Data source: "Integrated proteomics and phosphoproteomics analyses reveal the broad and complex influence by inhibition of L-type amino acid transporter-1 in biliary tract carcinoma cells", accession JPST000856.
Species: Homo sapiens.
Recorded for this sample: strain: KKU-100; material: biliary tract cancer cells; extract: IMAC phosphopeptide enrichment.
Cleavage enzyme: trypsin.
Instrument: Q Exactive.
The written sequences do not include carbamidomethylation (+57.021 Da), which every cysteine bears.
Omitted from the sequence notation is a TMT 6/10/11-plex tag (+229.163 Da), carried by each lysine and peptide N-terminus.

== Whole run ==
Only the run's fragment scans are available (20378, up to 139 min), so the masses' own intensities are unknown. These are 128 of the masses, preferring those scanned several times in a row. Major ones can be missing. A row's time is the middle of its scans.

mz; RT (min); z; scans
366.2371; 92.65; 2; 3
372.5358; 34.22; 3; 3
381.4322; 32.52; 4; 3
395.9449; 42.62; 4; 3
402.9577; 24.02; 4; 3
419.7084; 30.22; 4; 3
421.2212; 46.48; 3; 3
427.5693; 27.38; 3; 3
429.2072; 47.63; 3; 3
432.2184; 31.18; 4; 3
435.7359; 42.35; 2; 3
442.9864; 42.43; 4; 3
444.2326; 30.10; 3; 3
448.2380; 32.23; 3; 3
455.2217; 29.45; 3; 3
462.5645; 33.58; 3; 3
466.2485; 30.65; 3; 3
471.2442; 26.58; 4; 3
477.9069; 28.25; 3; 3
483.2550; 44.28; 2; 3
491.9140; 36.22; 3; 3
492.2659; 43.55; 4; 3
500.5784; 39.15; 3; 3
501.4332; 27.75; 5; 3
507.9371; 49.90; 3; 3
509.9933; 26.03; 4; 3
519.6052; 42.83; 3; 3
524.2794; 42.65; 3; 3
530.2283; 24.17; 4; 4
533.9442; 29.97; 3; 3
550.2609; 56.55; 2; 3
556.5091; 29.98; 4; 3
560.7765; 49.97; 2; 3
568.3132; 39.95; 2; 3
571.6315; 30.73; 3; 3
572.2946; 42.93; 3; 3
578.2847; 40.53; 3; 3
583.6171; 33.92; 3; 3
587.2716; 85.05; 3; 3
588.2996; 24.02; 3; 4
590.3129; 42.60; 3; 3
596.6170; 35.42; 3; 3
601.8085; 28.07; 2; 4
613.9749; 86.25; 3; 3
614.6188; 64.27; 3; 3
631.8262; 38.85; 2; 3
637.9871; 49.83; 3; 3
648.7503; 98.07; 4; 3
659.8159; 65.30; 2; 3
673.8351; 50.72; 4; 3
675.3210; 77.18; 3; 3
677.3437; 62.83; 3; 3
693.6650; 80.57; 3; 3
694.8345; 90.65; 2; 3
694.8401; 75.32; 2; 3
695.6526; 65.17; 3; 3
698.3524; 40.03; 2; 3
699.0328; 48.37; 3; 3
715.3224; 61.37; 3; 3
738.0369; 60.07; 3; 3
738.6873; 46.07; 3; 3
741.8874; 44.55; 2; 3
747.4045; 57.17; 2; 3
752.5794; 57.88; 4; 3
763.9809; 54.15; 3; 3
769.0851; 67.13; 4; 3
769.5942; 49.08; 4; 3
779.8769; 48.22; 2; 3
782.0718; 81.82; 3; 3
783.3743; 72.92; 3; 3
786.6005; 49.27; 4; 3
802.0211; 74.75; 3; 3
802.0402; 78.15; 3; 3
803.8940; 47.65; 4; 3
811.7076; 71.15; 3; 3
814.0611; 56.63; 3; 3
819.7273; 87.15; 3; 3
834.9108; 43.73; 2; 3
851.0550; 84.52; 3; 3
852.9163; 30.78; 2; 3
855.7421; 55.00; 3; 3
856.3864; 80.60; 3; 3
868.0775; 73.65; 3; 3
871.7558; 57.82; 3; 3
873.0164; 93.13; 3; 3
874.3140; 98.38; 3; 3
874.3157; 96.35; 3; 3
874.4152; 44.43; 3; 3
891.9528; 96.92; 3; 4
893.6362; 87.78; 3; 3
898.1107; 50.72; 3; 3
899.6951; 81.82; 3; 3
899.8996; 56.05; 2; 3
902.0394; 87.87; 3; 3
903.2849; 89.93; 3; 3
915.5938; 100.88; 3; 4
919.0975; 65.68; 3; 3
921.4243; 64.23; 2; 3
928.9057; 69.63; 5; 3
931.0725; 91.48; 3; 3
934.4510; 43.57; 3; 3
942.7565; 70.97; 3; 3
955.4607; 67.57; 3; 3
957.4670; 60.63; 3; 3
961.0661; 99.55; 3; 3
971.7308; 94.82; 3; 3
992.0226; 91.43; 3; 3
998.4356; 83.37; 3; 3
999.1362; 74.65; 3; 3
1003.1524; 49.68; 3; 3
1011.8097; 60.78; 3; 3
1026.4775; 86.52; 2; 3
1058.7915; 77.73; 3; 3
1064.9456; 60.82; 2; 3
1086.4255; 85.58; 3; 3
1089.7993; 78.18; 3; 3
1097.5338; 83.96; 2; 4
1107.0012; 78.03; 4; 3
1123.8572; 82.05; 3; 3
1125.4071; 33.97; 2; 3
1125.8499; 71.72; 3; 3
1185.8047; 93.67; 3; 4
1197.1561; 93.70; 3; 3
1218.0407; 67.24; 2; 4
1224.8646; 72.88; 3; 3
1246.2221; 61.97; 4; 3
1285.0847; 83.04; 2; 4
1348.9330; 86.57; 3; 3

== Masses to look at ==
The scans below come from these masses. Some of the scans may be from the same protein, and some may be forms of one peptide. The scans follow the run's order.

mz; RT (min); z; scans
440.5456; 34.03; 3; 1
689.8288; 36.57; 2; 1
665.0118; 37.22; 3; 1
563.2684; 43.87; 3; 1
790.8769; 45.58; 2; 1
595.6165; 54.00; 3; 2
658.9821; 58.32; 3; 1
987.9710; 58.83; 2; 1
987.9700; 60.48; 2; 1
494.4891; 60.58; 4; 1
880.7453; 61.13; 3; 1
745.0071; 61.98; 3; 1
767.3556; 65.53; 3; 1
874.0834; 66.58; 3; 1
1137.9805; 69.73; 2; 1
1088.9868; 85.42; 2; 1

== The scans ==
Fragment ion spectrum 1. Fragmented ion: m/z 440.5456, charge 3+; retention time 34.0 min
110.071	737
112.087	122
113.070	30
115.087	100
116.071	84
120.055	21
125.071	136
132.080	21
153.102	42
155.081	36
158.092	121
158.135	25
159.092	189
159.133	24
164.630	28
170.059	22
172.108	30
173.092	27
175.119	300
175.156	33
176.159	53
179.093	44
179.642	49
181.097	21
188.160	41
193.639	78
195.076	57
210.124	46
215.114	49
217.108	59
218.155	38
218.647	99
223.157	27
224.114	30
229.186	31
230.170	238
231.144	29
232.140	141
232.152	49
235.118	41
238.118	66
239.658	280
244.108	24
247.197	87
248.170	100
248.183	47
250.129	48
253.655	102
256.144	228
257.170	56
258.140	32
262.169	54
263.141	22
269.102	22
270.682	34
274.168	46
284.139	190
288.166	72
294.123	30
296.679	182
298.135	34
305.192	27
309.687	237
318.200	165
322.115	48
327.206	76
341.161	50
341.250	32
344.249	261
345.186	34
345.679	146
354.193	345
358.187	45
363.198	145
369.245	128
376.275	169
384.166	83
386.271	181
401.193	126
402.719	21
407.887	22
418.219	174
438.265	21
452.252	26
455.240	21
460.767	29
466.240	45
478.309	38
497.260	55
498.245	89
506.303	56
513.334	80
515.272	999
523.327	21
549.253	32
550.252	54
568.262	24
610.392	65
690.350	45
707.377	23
Candidates:
1. RHS(ph)DPWGR | 99%
Assigned peaks: {"y1 +R": 175.12, "y2 +G": 232.14, "y3 +W": 418.22, "y4 +P": 515.27, "y4²⁺": 258.14, "b1 +R": 386.27, "b1²⁺": 193.64, "b2 +H": 523.33, "b2²⁺": 262.17, "y1-NH3": 158.09, "y2-NH3": 215.11, "y3-NH3": 401.19, "y4-H2O": 497.26, "y4-NH3": 498.25, "b2-NH3": 506.30, "b2-NH3²⁺": 253.66, "b3-H3PO4²⁺": 296.68, "b4-H3PO4": 707.38, "b4-H3PO4²⁺": 354.19, "b5-H3PO4²⁺": 402.72, "precursor-H3PO4³⁺": 407.89, "int WG": 244.11, "int PW-CO": 256.14, "int PW": 284.14, "int PWG": 341.16, "imm(H)": 110.07, "imm(R-NH3)": 112.09, "imm(W)": 159.09, "tag ion": 230.17}

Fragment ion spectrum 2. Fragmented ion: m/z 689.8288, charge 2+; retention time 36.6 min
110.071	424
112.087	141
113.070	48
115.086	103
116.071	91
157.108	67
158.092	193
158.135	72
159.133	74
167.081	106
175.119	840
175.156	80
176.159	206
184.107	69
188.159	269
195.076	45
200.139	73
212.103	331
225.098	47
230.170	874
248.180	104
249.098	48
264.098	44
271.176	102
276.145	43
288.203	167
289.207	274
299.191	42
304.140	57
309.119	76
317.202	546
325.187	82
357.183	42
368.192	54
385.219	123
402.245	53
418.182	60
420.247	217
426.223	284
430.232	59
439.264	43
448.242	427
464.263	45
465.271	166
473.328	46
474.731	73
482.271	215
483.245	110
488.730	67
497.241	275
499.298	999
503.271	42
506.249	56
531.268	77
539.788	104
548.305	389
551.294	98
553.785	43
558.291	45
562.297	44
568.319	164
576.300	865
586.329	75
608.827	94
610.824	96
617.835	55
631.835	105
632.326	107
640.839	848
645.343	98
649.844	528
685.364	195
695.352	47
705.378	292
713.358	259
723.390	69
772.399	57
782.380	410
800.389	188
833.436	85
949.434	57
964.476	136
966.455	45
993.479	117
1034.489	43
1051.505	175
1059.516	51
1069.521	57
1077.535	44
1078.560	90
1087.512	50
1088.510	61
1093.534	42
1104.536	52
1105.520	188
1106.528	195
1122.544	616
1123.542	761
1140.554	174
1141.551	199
Candidates:
1. SMQHS(ph)PNLR | 99%
Assigned peaks: {"y1 +R": 175.12, "y2 +L": 288.20, "y3 +N": 402.25, "y4 +P": 499.30, "b1 +S": 317.20, "b2 +M": 448.24, "b3 +Q": 576.30, "b4 +H": 713.36, "b4²⁺": 357.18, "y1-H2O": 157.11, "y1-NH3": 158.09, "y2-NH3": 271.18, "y3-NH3": 385.22, "y4-NH3": 482.27, "y5-H3PO4": 568.32, "y6-H3PO4": 705.38, "y7-H3PO4": 833.44, "y8-H3PO4": 964.48, "b2-H2O": 430.23, "b3-H2O": 558.29, "b4-H2O": 695.35, "b5-H3PO4": 782.38, "b7-H3PO4": 993.48, "b7-H3PO4²⁺": 497.24, "b8-H3PO4²⁺": 553.79, "a1": 289.21, "a2": 420.25, "a3": 548.31, "a4": 685.36, "precursor-H3PO4²⁺": 640.84, "int PN-CO": 184.11, "int PN": 212.10, "int PNL": 325.19, "imm(H)": 110.07, "imm(R-NH3)": 112.09, "tag ion": 230.17}

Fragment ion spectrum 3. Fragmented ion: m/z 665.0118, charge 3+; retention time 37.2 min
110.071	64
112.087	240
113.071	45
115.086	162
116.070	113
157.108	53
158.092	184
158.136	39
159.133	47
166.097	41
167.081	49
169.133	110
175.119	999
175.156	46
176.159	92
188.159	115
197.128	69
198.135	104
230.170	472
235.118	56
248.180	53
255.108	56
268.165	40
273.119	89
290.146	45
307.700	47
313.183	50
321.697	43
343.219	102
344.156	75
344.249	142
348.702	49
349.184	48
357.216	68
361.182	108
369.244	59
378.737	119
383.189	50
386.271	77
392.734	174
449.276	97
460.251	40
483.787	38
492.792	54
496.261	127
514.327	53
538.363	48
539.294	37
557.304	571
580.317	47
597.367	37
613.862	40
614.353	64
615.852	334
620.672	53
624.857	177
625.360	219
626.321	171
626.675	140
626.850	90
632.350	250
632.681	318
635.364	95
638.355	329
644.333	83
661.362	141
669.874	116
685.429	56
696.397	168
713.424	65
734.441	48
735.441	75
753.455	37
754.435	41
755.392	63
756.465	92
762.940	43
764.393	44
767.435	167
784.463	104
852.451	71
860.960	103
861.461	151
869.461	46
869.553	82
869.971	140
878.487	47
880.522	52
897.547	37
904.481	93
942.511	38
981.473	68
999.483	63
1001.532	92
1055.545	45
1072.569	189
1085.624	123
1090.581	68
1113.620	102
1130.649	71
Candidates:
1. RAGQAALSERS(ph)PVADR | 99%
Assigned peaks: {"y1 +R": 175.12, "y2 +D": 290.15, "y3 +A": 361.18, "y4 +V": 460.25, "y5 +P": 557.30, "b1 +R": 386.27, "b3 +AG": 514.33, "b4²⁺ +Q": 321.70, "b5 +A": 713.42, "b5²⁺": 357.22, "b6 +A": 784.46, "b6²⁺": 392.73, "b7 +L": 897.55, "b7²⁺": 449.28, "b8²⁺ +S": 492.79, "b9 +E": 1113.62, "b10²⁺ +R": 635.36, "y1-H2O": 157.11, "y1-NH3": 158.09, "y2-NH3": 273.12, "y3-NH3": 344.16, "y5-H2O": 539.29, "y6-H3PO4": 626.32, "y15-H3PO4²⁺": 755.39, "b4-NH3": 625.36, "b4-NH3²⁺": 313.18, "b5-NH3": 696.40, "b5-NH3²⁺": 348.70, "b6-NH3": 767.44, "b7-NH3": 880.52, "b8-H2O²⁺": 483.79, "b10-NH3²⁺": 626.85, "b11-H3PO4²⁺": 669.87, "b15-H3PO4²⁺": 860.96, "a5": 685.43, "a6": 756.47, "a7": 869.55, "a9": 1085.62, "precursor-H3PO4³⁺": 632.35, "int PV-CO": 169.13, "int PV": 197.13, "int PVA": 268.17, "int PVAD": 383.19, "imm(R-NH3)": 112.09, "tag ion": 230.17, "precursor-H3PO4³⁺ isotope": 632.68, "b15-H3PO4²⁺ isotope": 861.46}

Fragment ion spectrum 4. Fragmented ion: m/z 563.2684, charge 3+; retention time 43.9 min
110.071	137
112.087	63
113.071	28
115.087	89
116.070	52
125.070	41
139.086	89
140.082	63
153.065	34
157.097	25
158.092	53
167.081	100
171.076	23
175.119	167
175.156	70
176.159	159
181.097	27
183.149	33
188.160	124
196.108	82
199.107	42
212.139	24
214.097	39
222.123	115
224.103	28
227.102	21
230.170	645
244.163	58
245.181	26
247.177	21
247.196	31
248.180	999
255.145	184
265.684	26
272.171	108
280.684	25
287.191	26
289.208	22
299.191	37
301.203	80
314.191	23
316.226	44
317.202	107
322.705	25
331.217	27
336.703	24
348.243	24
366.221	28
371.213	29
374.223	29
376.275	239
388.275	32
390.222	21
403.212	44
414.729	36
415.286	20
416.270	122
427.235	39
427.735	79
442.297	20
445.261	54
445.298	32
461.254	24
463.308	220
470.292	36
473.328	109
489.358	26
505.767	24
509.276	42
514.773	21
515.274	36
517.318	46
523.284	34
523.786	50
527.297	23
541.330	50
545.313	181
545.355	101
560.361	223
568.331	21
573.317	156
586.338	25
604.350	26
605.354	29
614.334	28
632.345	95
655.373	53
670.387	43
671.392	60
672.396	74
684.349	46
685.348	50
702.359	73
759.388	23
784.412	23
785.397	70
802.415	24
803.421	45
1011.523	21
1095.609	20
Candidates:
1. TRANS(ph)M(ox)EGLMPR | 99%
Assigned peaks: {"y1 +R": 175.12, "y2 +P": 272.17, "y3 +M": 403.21, "y5 +GL": 573.32, "y6 +E": 702.36, "b1 +T": 331.22, "b2²⁺ +R": 244.16, "b4 +AN": 672.40, "b4²⁺": 336.70, "y1-NH3": 158.09, "y2-NH3": 255.15, "y6-H2O": 684.35, "y7-CH4SO": 785.40, "b2-NH3": 470.29, "b3-NH3": 541.33, "b4-NH3": 655.37, "b5-H3PO4²⁺": 371.21, "imm(R-NH3)": 112.09, "tag ion": 230.17}

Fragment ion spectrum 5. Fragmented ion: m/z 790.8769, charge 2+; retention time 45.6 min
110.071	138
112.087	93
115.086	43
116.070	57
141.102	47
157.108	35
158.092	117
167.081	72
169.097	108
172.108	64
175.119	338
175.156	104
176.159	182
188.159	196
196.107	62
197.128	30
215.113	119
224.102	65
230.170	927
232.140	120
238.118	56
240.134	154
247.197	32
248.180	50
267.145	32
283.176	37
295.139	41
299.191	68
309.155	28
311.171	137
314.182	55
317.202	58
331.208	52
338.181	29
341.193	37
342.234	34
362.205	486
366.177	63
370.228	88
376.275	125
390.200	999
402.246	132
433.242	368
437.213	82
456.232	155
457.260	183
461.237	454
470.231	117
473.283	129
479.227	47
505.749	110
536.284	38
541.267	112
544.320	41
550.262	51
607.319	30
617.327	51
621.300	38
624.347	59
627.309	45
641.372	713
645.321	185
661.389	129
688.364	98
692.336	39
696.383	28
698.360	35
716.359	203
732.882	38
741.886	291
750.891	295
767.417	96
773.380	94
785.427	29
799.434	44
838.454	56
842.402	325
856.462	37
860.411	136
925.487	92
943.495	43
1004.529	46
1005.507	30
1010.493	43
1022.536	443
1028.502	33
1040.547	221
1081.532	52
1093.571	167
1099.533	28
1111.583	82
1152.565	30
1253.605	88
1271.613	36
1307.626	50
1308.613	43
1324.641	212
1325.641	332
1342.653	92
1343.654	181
Candidates:
1. CAPSAGS(ph)PAAAVGR | 99%
Assigned peaks: {"y1 +R": 175.12, "y2 +G": 232.14, "y3 +V": 331.21, "y4 +A": 402.25, "y5 +A": 473.28, "y6 +A": 544.32, "y7 +P": 641.37, "b1 +C": 390.20, "b2 +A": 461.24, "b4 +PS": 645.32, "b5 +A": 716.36, "b6 +G": 773.38, "y1-H2O": 157.11, "y1-NH3": 158.09, "y2-NH3": 215.11, "y3-NH3": 314.18, "y7-NH3": 624.35, "y9-H3PO4": 767.42, "y10-H3PO4": 838.45, "y11-H3PO4": 925.49, "y12-H3PO4": 1022.54, "y13-H3PO4": 1093.57, "b4-H2O": 627.31, "b7-H3PO4": 842.40, "b9-H3PO4": 1010.49, "b10-H3PO4": 1081.53, "b11-H3PO4": 1152.57, "a1": 362.21, "a2": 433.24, "a4": 617.33, "a5": 688.36, "precursor-H3PO4²⁺": 741.89, "int AP-CO": 141.10, "int AP": 169.10, "int PAA": 240.13, "int PAAA": 311.17, "imm(R-NH3)": 112.09, "tag ion": 230.17}

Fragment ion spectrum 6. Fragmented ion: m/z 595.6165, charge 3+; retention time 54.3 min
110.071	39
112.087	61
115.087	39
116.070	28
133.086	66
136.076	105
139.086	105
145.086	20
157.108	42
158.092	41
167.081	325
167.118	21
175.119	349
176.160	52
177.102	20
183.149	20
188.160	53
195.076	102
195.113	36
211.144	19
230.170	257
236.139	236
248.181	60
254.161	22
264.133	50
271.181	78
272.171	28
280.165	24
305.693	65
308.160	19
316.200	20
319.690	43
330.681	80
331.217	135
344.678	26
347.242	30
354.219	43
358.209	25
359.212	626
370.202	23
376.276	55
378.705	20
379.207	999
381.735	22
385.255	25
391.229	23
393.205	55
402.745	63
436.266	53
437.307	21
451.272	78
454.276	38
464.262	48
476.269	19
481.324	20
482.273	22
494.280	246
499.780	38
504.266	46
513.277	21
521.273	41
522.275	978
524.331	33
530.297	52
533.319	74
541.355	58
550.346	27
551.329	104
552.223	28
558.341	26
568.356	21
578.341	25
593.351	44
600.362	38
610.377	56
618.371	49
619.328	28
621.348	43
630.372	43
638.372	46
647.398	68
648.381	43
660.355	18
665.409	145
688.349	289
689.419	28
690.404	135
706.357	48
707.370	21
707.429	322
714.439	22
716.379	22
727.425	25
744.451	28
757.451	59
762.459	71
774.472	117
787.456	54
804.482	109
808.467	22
Candidates:
1. EYPS(ph)PPPS(ph)PLRR | 99%
Assigned peaks: {"y1 +R": 175.12, "y2 +R": 331.22, "y4 +PL": 541.36, "y4²⁺": 271.18, "b1 +E": 359.21, "b2 +Y": 522.28, "b3 +P": 619.33, "y1-H2O": 157.11, "y1-NH3": 158.09, "y4-NH3": 524.33, "y5-H3PO4": 610.38, "y5-H3PO4²⁺": 305.69, "y6-H3PO4": 707.43, "y6-H3PO4²⁺": 354.22, "y7-H3PO4": 804.48, "y7-H3PO4²⁺": 402.75, "y8-H3PO4²⁺": 451.27, "b2-H2O": 504.27, "b4-H3PO4": 688.35, "a2": 494.28, "int PP-CO": 167.12, "int PL-CO": 183.15, "int PP": 195.11, "int PL": 211.14, "imm(R-NH3)": 112.09, "imm(Y)": 136.08, "tag ion": 230.17}

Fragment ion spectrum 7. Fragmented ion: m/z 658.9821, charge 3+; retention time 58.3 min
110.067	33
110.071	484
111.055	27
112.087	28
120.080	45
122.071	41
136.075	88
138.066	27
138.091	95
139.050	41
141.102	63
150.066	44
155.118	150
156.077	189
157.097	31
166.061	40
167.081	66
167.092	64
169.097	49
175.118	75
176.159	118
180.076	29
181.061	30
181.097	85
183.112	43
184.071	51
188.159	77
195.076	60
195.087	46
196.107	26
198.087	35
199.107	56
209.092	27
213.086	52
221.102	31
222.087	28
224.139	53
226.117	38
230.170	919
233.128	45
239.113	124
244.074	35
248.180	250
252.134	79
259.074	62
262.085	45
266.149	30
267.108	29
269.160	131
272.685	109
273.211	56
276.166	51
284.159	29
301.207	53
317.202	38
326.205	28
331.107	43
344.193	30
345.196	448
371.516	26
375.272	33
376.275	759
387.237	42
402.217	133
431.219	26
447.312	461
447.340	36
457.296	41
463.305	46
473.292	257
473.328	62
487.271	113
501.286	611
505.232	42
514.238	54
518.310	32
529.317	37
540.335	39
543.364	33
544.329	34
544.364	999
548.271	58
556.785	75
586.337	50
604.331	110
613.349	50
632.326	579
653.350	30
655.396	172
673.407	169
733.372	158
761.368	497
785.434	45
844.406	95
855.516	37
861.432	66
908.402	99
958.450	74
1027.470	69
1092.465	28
Candidates:
1. DGVMEM(ox)NS(ph)IEPAK | 99%
Assigned peaks: {"y1 +K": 376.28, "y2 +A": 447.31, "y3 +P": 544.36, "y3²⁺": 272.69, "y4 +E": 673.41, "b1 +D": 345.20, "b2 +G": 402.22, "b3 +V": 501.29, "b4 +M": 632.33, "b5 +E": 761.37, "b6 +M(ox)": 908.40, "y4-H2O": 655.40, "y6-H3PO4": 855.52, "b6-CH4SO": 844.41, "b7-CH4SO": 958.45, "a1": 317.20, "a3": 473.29, "a4": 604.33, "a5": 733.37, "int PA-CO": 141.10, "int GV": 157.10, "int PA": 169.10, "int M(ox)N": 262.09, "tag ion": 230.17}

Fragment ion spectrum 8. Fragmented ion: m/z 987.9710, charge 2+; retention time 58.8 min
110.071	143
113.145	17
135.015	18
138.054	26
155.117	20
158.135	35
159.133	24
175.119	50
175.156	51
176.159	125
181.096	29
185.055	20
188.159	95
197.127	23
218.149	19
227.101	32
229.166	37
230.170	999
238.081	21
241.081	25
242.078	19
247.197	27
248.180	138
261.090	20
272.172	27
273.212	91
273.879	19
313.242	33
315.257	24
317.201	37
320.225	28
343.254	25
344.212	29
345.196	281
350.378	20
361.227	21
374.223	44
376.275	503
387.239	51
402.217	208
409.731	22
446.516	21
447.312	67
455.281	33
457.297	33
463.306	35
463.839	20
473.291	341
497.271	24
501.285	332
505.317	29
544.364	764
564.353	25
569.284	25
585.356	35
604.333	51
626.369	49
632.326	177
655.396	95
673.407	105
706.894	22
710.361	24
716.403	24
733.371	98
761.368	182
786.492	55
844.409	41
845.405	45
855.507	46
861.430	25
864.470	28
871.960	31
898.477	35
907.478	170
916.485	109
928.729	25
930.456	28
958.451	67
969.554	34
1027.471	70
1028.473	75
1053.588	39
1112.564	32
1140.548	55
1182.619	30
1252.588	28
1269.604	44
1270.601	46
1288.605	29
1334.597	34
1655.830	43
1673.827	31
The same neutral mass as scan 7, at another charge. Shared peaks include scan 7's b2, b3, b4, b5, y1, y2, y3 and y4.
Candidates:
1. DGVMEM(ox)NS(ph)IEPAK | 99%
Assigned peaks: {"y1 +K": 376.28, "y2 +A": 447.31, "y3 +P": 544.36, "y4 +E": 673.41, "y5 +I": 786.49, "b1 +D": 345.20, "b2 +G": 402.22, "b3 +V": 501.29, "b4 +M": 632.33, "b5 +E": 761.37, "y4-H2O": 655.40, "y6-H3PO4": 855.51, "y7-H3PO4": 969.55, "b6-CH4SO": 844.41, "b7-CH4SO": 958.45, "a1": 317.20, "a2": 374.22, "a3": 473.29, "a4": 604.33, "a5": 733.37, "int EP": 227.10, "int ME": 261.09, "tag ion": 230.17}

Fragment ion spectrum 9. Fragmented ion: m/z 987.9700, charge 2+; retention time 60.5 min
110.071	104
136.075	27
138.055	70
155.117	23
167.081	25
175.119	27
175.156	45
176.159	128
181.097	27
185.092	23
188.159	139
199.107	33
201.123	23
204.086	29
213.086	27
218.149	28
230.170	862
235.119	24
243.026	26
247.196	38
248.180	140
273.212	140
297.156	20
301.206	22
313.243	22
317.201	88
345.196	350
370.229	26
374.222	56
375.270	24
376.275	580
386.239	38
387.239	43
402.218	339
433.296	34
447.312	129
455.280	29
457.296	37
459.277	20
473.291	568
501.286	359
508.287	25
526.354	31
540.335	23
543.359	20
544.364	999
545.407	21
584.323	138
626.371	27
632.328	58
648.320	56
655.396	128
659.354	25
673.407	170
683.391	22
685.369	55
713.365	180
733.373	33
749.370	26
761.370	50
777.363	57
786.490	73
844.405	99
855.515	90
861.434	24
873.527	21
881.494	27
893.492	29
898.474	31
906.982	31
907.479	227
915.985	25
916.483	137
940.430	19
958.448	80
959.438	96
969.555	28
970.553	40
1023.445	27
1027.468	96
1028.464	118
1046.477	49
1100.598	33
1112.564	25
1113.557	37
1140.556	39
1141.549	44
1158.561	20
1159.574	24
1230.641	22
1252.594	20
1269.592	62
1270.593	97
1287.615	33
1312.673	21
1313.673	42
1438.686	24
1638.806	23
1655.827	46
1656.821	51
The same neutral mass as scan 7, in a different charge state, but 2 min later. A modification may sit on another residue here, which would move the fragments between the two sites. Shared peaks include that scan's b1, b2, b3, y1, y2, y3 and y4.
Candidates:
1. DGVM(ox)EMNS(ph)IEPAK | 90%
2. DGVMEM(ox)NS(ph)IEPAK | 5%
Assigned peaks for the first candidate: {"y1 +K": 376.28, "y2 +A": 447.31, "y3 +P": 544.36, "y4 +E": 673.41, "y5 +I": 786.49, "b1 +D": 345.20, "b2 +G": 402.22, "b3 +V": 501.29, "b4 +M(ox)": 648.32, "b5 +E": 777.36, "y3-H2O": 526.35, "y4-H2O": 655.40, "y6-H3PO4": 855.52, "y7-H3PO4": 969.56, "y8-H3PO4": 1100.60, "b4-CH4SO": 584.32, "b5-CH4SO": 713.37, "b6-CH4SO": 844.41, "b7-CH4SO": 958.45, "a1": 317.20, "a2": 374.22, "a3": 473.29, "a5": 749.37, "tag ion": 230.17}

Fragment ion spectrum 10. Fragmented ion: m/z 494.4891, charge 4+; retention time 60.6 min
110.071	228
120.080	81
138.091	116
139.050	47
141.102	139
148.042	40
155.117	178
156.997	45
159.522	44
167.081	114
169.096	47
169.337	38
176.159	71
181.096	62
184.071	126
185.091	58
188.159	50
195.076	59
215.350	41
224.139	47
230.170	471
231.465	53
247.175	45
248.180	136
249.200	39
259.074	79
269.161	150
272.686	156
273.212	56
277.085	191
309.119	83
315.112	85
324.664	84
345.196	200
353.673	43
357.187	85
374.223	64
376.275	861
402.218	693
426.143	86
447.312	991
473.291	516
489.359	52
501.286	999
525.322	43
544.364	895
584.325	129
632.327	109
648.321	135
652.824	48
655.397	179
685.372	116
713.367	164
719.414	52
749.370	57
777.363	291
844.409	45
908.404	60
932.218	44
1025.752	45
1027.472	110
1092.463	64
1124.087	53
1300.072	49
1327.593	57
The same neutral mass as scan 8, in a different charge state, but 2 min later. A modification may sit on another residue here, which would move the fragments between the two sites. Shared peaks include that scan's b1, b2, b3, y1, y2 and y3.
Candidates:
1. DGVM(ox)EMNS(ph)IEPAK | 99%
Assigned peaks: {"y1 +K": 376.28, "y2 +A": 447.31, "y3 +P": 544.36, "y3²⁺": 272.69, "b1 +D": 345.20, "b2 +G": 402.22, "b3 +V": 501.29, "b4 +M(ox)": 648.32, "b5 +E": 777.36, "b6 +M": 908.40, "y4-H2O": 655.40, "b4-CH4SO": 584.33, "b5-CH4SO": 713.37, "b6-CH4SO": 844.41, "a2": 374.22, "a3": 473.29, "a5": 749.37, "int PA-CO": 141.10, "int PA": 169.10, "int M(ox)E-H2O": 259.07, "int M(ox)E": 277.09, "tag ion": 230.17}

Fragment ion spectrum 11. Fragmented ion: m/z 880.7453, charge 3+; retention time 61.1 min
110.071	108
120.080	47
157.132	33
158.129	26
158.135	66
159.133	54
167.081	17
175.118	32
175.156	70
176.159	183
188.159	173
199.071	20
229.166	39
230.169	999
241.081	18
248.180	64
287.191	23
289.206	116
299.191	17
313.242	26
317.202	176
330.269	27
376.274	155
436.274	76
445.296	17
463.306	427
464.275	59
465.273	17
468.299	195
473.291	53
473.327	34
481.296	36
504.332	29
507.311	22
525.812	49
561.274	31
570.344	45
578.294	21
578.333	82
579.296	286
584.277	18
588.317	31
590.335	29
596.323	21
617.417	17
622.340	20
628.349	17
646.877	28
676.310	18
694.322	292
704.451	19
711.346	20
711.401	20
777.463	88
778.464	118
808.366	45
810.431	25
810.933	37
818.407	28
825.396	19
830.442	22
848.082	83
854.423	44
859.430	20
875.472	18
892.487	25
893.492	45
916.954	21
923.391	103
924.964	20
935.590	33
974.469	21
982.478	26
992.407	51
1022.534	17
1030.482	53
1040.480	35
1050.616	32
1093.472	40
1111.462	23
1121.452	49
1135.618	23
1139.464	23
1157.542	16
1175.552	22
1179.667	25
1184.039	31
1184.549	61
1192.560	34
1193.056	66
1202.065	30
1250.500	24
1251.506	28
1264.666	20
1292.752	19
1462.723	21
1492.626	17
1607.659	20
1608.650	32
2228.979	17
Candidates:
1. SFDDNDS(ph)EELEDKDSK | 99%
Assigned peaks: {"y1 +K": 376.27, "y2 +S": 463.31, "y3 +D": 578.33, "y4 +K": 935.59, "y4²⁺": 468.30, "y5 +D": 1050.62, "y5²⁺": 525.81, "y6 +E": 1179.67, "y6²⁺": 590.34, "y7 +L": 1292.75, "y7²⁺": 646.88, "y8²⁺ +E": 711.40, "b1 +S": 317.20, "b2 +F": 464.28, "b3 +D": 579.30, "b4 +D": 694.32, "b5 +N": 808.37, "b6 +D": 923.39, "y2-H2O": 445.30, "y10-H3PO4²⁺": 810.43, "y12-H3PO4²⁺": 924.96, "y13-H3PO4²⁺": 982.48, "b4-H2O": 676.31, "b7-H3PO4": 992.41, "b8-H3PO4": 1121.45, "b9-H3PO4": 1250.50, "b11-H3PO4": 1492.63, "b12-H3PO4": 1607.66, "b14-H3PO4²⁺": 1040.48, "a1": 289.21, "a2": 436.27, "precursor-H3PO4³⁺": 848.08, "int DK": 473.29, "int DKD": 588.32, "imm(F)": 120.08, "tag ion": 230.17, "y10-H3PO4²⁺ isotope": 810.93, "b9-H3PO4 isotope": 1251.51, "b12-H3PO4 isotope": 1608.65}

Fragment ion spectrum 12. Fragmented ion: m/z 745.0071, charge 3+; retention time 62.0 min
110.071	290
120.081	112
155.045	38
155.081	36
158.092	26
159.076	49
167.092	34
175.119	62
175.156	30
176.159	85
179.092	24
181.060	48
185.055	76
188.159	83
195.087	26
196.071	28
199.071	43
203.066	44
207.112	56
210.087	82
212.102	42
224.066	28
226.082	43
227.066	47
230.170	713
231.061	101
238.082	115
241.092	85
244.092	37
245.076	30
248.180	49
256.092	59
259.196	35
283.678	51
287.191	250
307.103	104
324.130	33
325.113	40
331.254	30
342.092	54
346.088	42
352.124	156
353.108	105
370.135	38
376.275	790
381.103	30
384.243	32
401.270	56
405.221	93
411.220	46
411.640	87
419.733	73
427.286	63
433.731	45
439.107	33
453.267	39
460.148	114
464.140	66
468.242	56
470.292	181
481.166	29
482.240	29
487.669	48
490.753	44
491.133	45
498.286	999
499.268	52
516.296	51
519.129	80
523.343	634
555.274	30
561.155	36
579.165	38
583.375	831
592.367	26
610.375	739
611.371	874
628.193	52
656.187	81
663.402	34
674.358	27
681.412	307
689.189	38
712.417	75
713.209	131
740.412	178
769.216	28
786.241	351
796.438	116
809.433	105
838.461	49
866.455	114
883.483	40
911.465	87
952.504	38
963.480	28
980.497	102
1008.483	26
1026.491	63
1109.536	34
Candidates:
1. GPNIES(ph)GNEDDDASFK | 99%
Assigned peaks: {"y1 +K": 376.28, "y2 +F": 523.34, "y3 +S": 610.38, "y4 +A": 681.41, "y5 +D": 796.44, "y6 +D": 911.47, "y7 +D": 1026.49, "b1 +G": 287.19, "b2 +P": 384.24, "b3 +N": 498.29, "b4 +I": 611.37, "b5 +E": 740.41, "y3-H2O": 592.37, "y4-H2O": 663.40, "y7-H2O": 1008.48, "b6-H3PO4": 809.43, "b7-H3PO4": 866.46, "b8-H3PO4": 980.50, "b9-H3PO4": 1109.54, "a1": 259.20, "a3": 470.29, "a4": 583.38, "a5": 712.42, "int AS": 159.08, "int DD-CO": 203.07, "int PN": 212.10, "int NE-H2O": 226.08, "int ED-H2O": 227.07, "int DD": 231.06, "int NE": 244.09, "int ED": 245.08, "int DDD": 346.09, "imm(F)": 120.08, "tag ion": 230.17}

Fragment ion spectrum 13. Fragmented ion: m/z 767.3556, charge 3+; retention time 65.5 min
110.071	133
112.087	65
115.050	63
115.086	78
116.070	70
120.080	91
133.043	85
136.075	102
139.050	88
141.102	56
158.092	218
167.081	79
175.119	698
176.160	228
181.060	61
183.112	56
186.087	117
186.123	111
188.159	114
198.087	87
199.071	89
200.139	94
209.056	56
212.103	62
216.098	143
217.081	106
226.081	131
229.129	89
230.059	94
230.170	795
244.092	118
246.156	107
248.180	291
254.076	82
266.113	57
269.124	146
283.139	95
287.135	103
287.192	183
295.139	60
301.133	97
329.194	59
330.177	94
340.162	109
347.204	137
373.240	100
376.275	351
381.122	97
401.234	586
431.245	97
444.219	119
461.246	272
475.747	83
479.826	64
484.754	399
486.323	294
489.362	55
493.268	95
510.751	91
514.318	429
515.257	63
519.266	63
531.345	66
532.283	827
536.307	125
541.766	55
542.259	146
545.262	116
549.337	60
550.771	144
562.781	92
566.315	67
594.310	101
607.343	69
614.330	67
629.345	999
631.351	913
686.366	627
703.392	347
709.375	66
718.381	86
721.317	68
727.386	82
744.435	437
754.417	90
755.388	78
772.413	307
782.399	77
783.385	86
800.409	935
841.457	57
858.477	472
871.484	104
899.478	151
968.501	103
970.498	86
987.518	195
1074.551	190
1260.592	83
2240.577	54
Candidates:
1. GNIDGNVS(ph)CSENLVANTAR | 99%
Assigned peaks: {"y1 +R": 175.12, "y2 +A": 246.16, "y3 +T": 347.20, "y4 +N": 461.25, "y5 +A": 532.28, "y6 +V": 631.35, "y7 +L": 744.44, "y8 +N": 858.48, "y9 +E": 987.52, "y10 +S": 1074.55, "b1 +G": 287.19, "b2 +N": 401.23, "b3 +I": 514.32, "b4 +D": 629.35, "b5 +G": 686.37, "b6 +N": 800.41, "b7 +V": 899.48, "y1-NH3": 158.09, "y2-NH3": 229.13, "y3-H2O": 329.19, "y3-NH3": 330.18, "y4-NH3": 444.22, "y5-NH3": 515.26, "y6-NH3": 614.33, "y8-NH3": 841.46, "y9-NH3": 970.50, "b6-H2O": 782.40, "b6-NH3": 783.39, "b8-H3PO4": 968.50, "a2": 373.24, "a3": 486.32, "a6": 772.41, "a7": 871.48, "int AN": 186.09, "int NT-H2O": 198.09, "int SE-H2O": 199.07, "int NT": 216.10, "int SE": 217.08, "int EN-H2O": 226.08, "int EN": 244.09, "int ANT-H2O": 269.12, "int ANT": 287.14, "imm(R-NH3)": 112.09, "imm(C(cam))": 133.04, "tag ion": 230.17}

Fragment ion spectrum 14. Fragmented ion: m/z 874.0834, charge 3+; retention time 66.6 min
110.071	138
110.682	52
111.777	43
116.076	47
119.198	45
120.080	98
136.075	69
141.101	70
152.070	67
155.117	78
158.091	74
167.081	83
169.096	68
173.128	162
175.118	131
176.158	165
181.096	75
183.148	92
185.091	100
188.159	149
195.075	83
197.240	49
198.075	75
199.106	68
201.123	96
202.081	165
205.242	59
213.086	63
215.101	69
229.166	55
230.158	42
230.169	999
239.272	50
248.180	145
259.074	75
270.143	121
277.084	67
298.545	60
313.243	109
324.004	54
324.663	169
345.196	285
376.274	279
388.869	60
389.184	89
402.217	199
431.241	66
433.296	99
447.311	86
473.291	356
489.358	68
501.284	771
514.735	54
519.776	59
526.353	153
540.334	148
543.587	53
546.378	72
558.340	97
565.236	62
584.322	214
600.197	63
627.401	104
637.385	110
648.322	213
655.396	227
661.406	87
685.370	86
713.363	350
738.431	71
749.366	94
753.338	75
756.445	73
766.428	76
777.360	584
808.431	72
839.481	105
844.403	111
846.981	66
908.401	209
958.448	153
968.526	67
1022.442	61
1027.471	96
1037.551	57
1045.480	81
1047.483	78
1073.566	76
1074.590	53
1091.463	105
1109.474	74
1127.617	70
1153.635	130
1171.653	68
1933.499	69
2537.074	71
Candidates:
1. DGVM(ox)EMNSIEPAKET(ph)TTNV | 40%
2. DGVM(ox)EMNSIEPAKETT(ph)TNV | 35%
3. DGVM(ox)EMNSIEPAKETTT(ph)NV | 25%
Assigned peaks for the first candidate: {"b1 +D": 345.20, "b2 +G": 402.22, "b3 +V": 501.28, "b4 +M(ox)": 648.32, "b5 +E": 777.36, "b6 +M": 908.40, "b7 +N": 1022.44, "b8 +S": 1109.47, "y2-NH3": 215.10, "y8-H3PO4": 1074.59, "y9-H3PO4": 1171.65, "b4-CH4SO": 584.32, "b5-CH4SO": 713.36, "b6-CH4SO": 844.40, "b7-CH4SO": 958.45, "b8-CH4SO": 1045.48, "b8-H2O": 1091.46, "a3": 473.29, "a5": 749.37, "int PAK": 526.35, "int AKE-H2O": 540.33, "int AKE": 558.34, "int EPAK": 655.40, "tag ion": 230.17}

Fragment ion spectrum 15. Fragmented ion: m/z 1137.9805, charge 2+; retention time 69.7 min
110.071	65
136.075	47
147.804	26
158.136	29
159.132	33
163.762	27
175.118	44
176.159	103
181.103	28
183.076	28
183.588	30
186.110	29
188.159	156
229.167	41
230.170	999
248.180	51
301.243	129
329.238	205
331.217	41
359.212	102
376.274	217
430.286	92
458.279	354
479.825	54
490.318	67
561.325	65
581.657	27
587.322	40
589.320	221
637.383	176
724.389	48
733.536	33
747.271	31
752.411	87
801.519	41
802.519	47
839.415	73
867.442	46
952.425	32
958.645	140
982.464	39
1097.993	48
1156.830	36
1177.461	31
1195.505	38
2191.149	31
Candidates:
1. VEMYSGS(ph)DDDDDFNK | 95%
Assigned peaks: {"y1 +K": 376.27, "y2 +N": 490.32, "y3 +F": 637.38, "y4 +D": 752.41, "y5 +D": 867.44, "y6 +D": 982.46, "b1 +V": 329.24, "b2 +E": 458.28, "b3 +M": 589.32, "b5 +YS": 839.42, "b9-H3PO4": 1195.51, "a1": 301.24, "a2": 430.29, "a3": 561.33, "imm(Y)": 136.08, "tag ion": 230.17}

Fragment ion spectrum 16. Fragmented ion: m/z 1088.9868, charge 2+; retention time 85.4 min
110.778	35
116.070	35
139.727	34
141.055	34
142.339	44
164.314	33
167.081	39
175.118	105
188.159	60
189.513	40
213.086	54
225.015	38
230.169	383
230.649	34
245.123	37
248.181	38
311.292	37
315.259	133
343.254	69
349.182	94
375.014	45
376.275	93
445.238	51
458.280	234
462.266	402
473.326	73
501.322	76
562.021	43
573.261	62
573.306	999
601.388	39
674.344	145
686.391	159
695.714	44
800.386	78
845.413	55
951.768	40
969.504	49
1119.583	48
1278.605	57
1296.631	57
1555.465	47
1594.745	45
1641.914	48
Candidates:
1. IDDIPGLS(ph)DTS(ph)PDLSSR | 60%
2. IDDIPGLSDT(ph)S(ph)PDLSSR | 30%
3. IDDIPGLS(ph)DT(ph)SPDLSSR | 5%
Assigned peaks for the first candidate: {"y1 +R": 175.12, "y3 +SS": 349.18, "y4 +L": 462.27, "y6 +PD": 674.34, "b1 +I": 343.25, "b2 +D": 458.28, "b3 +D": 573.31, "b4 +I": 686.39, "y2-NH3": 245.12, "y4-NH3": 445.24, "a1": 315.26, "int PD": 213.09, "tag ion": 230.17}

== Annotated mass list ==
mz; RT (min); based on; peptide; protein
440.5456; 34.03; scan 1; RHS(ph)DPWGR; PHF3
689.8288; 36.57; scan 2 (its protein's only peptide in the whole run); SMQHS(ph)PNLR; NEBL (rests on one peptide)
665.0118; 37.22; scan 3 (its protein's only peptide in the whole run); RAGQAALSERS(ph)PVADR; TTC3 (rests on one peptide)
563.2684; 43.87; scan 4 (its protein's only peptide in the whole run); TRANS(ph)M(ox)EGLMPR; ADCY6 (rests on one peptide)
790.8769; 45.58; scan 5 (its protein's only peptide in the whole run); CAPSAGS(ph)PAAAVGR; MEPCE (rests on one peptide)
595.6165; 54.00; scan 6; EYPS(ph)PPPS(ph)PLRR; TANC2
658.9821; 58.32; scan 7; DGVMEM(ox)NS(ph)IEPAK; SLC2A3
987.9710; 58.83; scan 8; DGVMEM(ox)NS(ph)IEPAK; SLC2A3
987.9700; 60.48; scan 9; DGVM(ox)EMNS(ph)IEPAK (site uncertain); SLC2A3
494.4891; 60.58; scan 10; DGVM(ox)EMNS(ph)IEPAK; SLC2A3
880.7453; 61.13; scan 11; SFDDNDS(ph)EELEDKDSK; EIF5B
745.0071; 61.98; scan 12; GPNIES(ph)GNEDDDASFK; EIF5B
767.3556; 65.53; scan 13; GNIDGNVS(ph)CSENLVANTAR; PHF3
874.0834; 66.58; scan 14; DGVM(ox)EMNSIEPAKET(ph)TTNV (site uncertain); SLC2A3
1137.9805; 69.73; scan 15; VEMYSGS(ph)DDDDDFNK; EIF5B
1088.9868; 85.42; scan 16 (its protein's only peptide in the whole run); IDDIPGLS(ph)DTS(ph)PDLSSR (site uncertain); SLC12A6 (rests on one peptide)

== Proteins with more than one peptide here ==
- Scans 1 and 13: 2 peptides of PHD finger protein 3 (PHF3, Q92576). These scans cover residues 1623-1641 and 1896-1903 of its 2039 residues.
- Scans 7, 8, 9, 10 and 14: 2 peptides of Solute carrier family 2, facilitated glucose transporter member 3 (SLC2A3, P11169). These scans cover residues 478-496 of its 496 residues.
- Scans 11, 12 and 15: 3 peptides of Eukaryotic translation initiation factor 5B (EIF5B, O60841). These scans cover residues 107-122, 131-145 and 209-224 of its 1220 residues.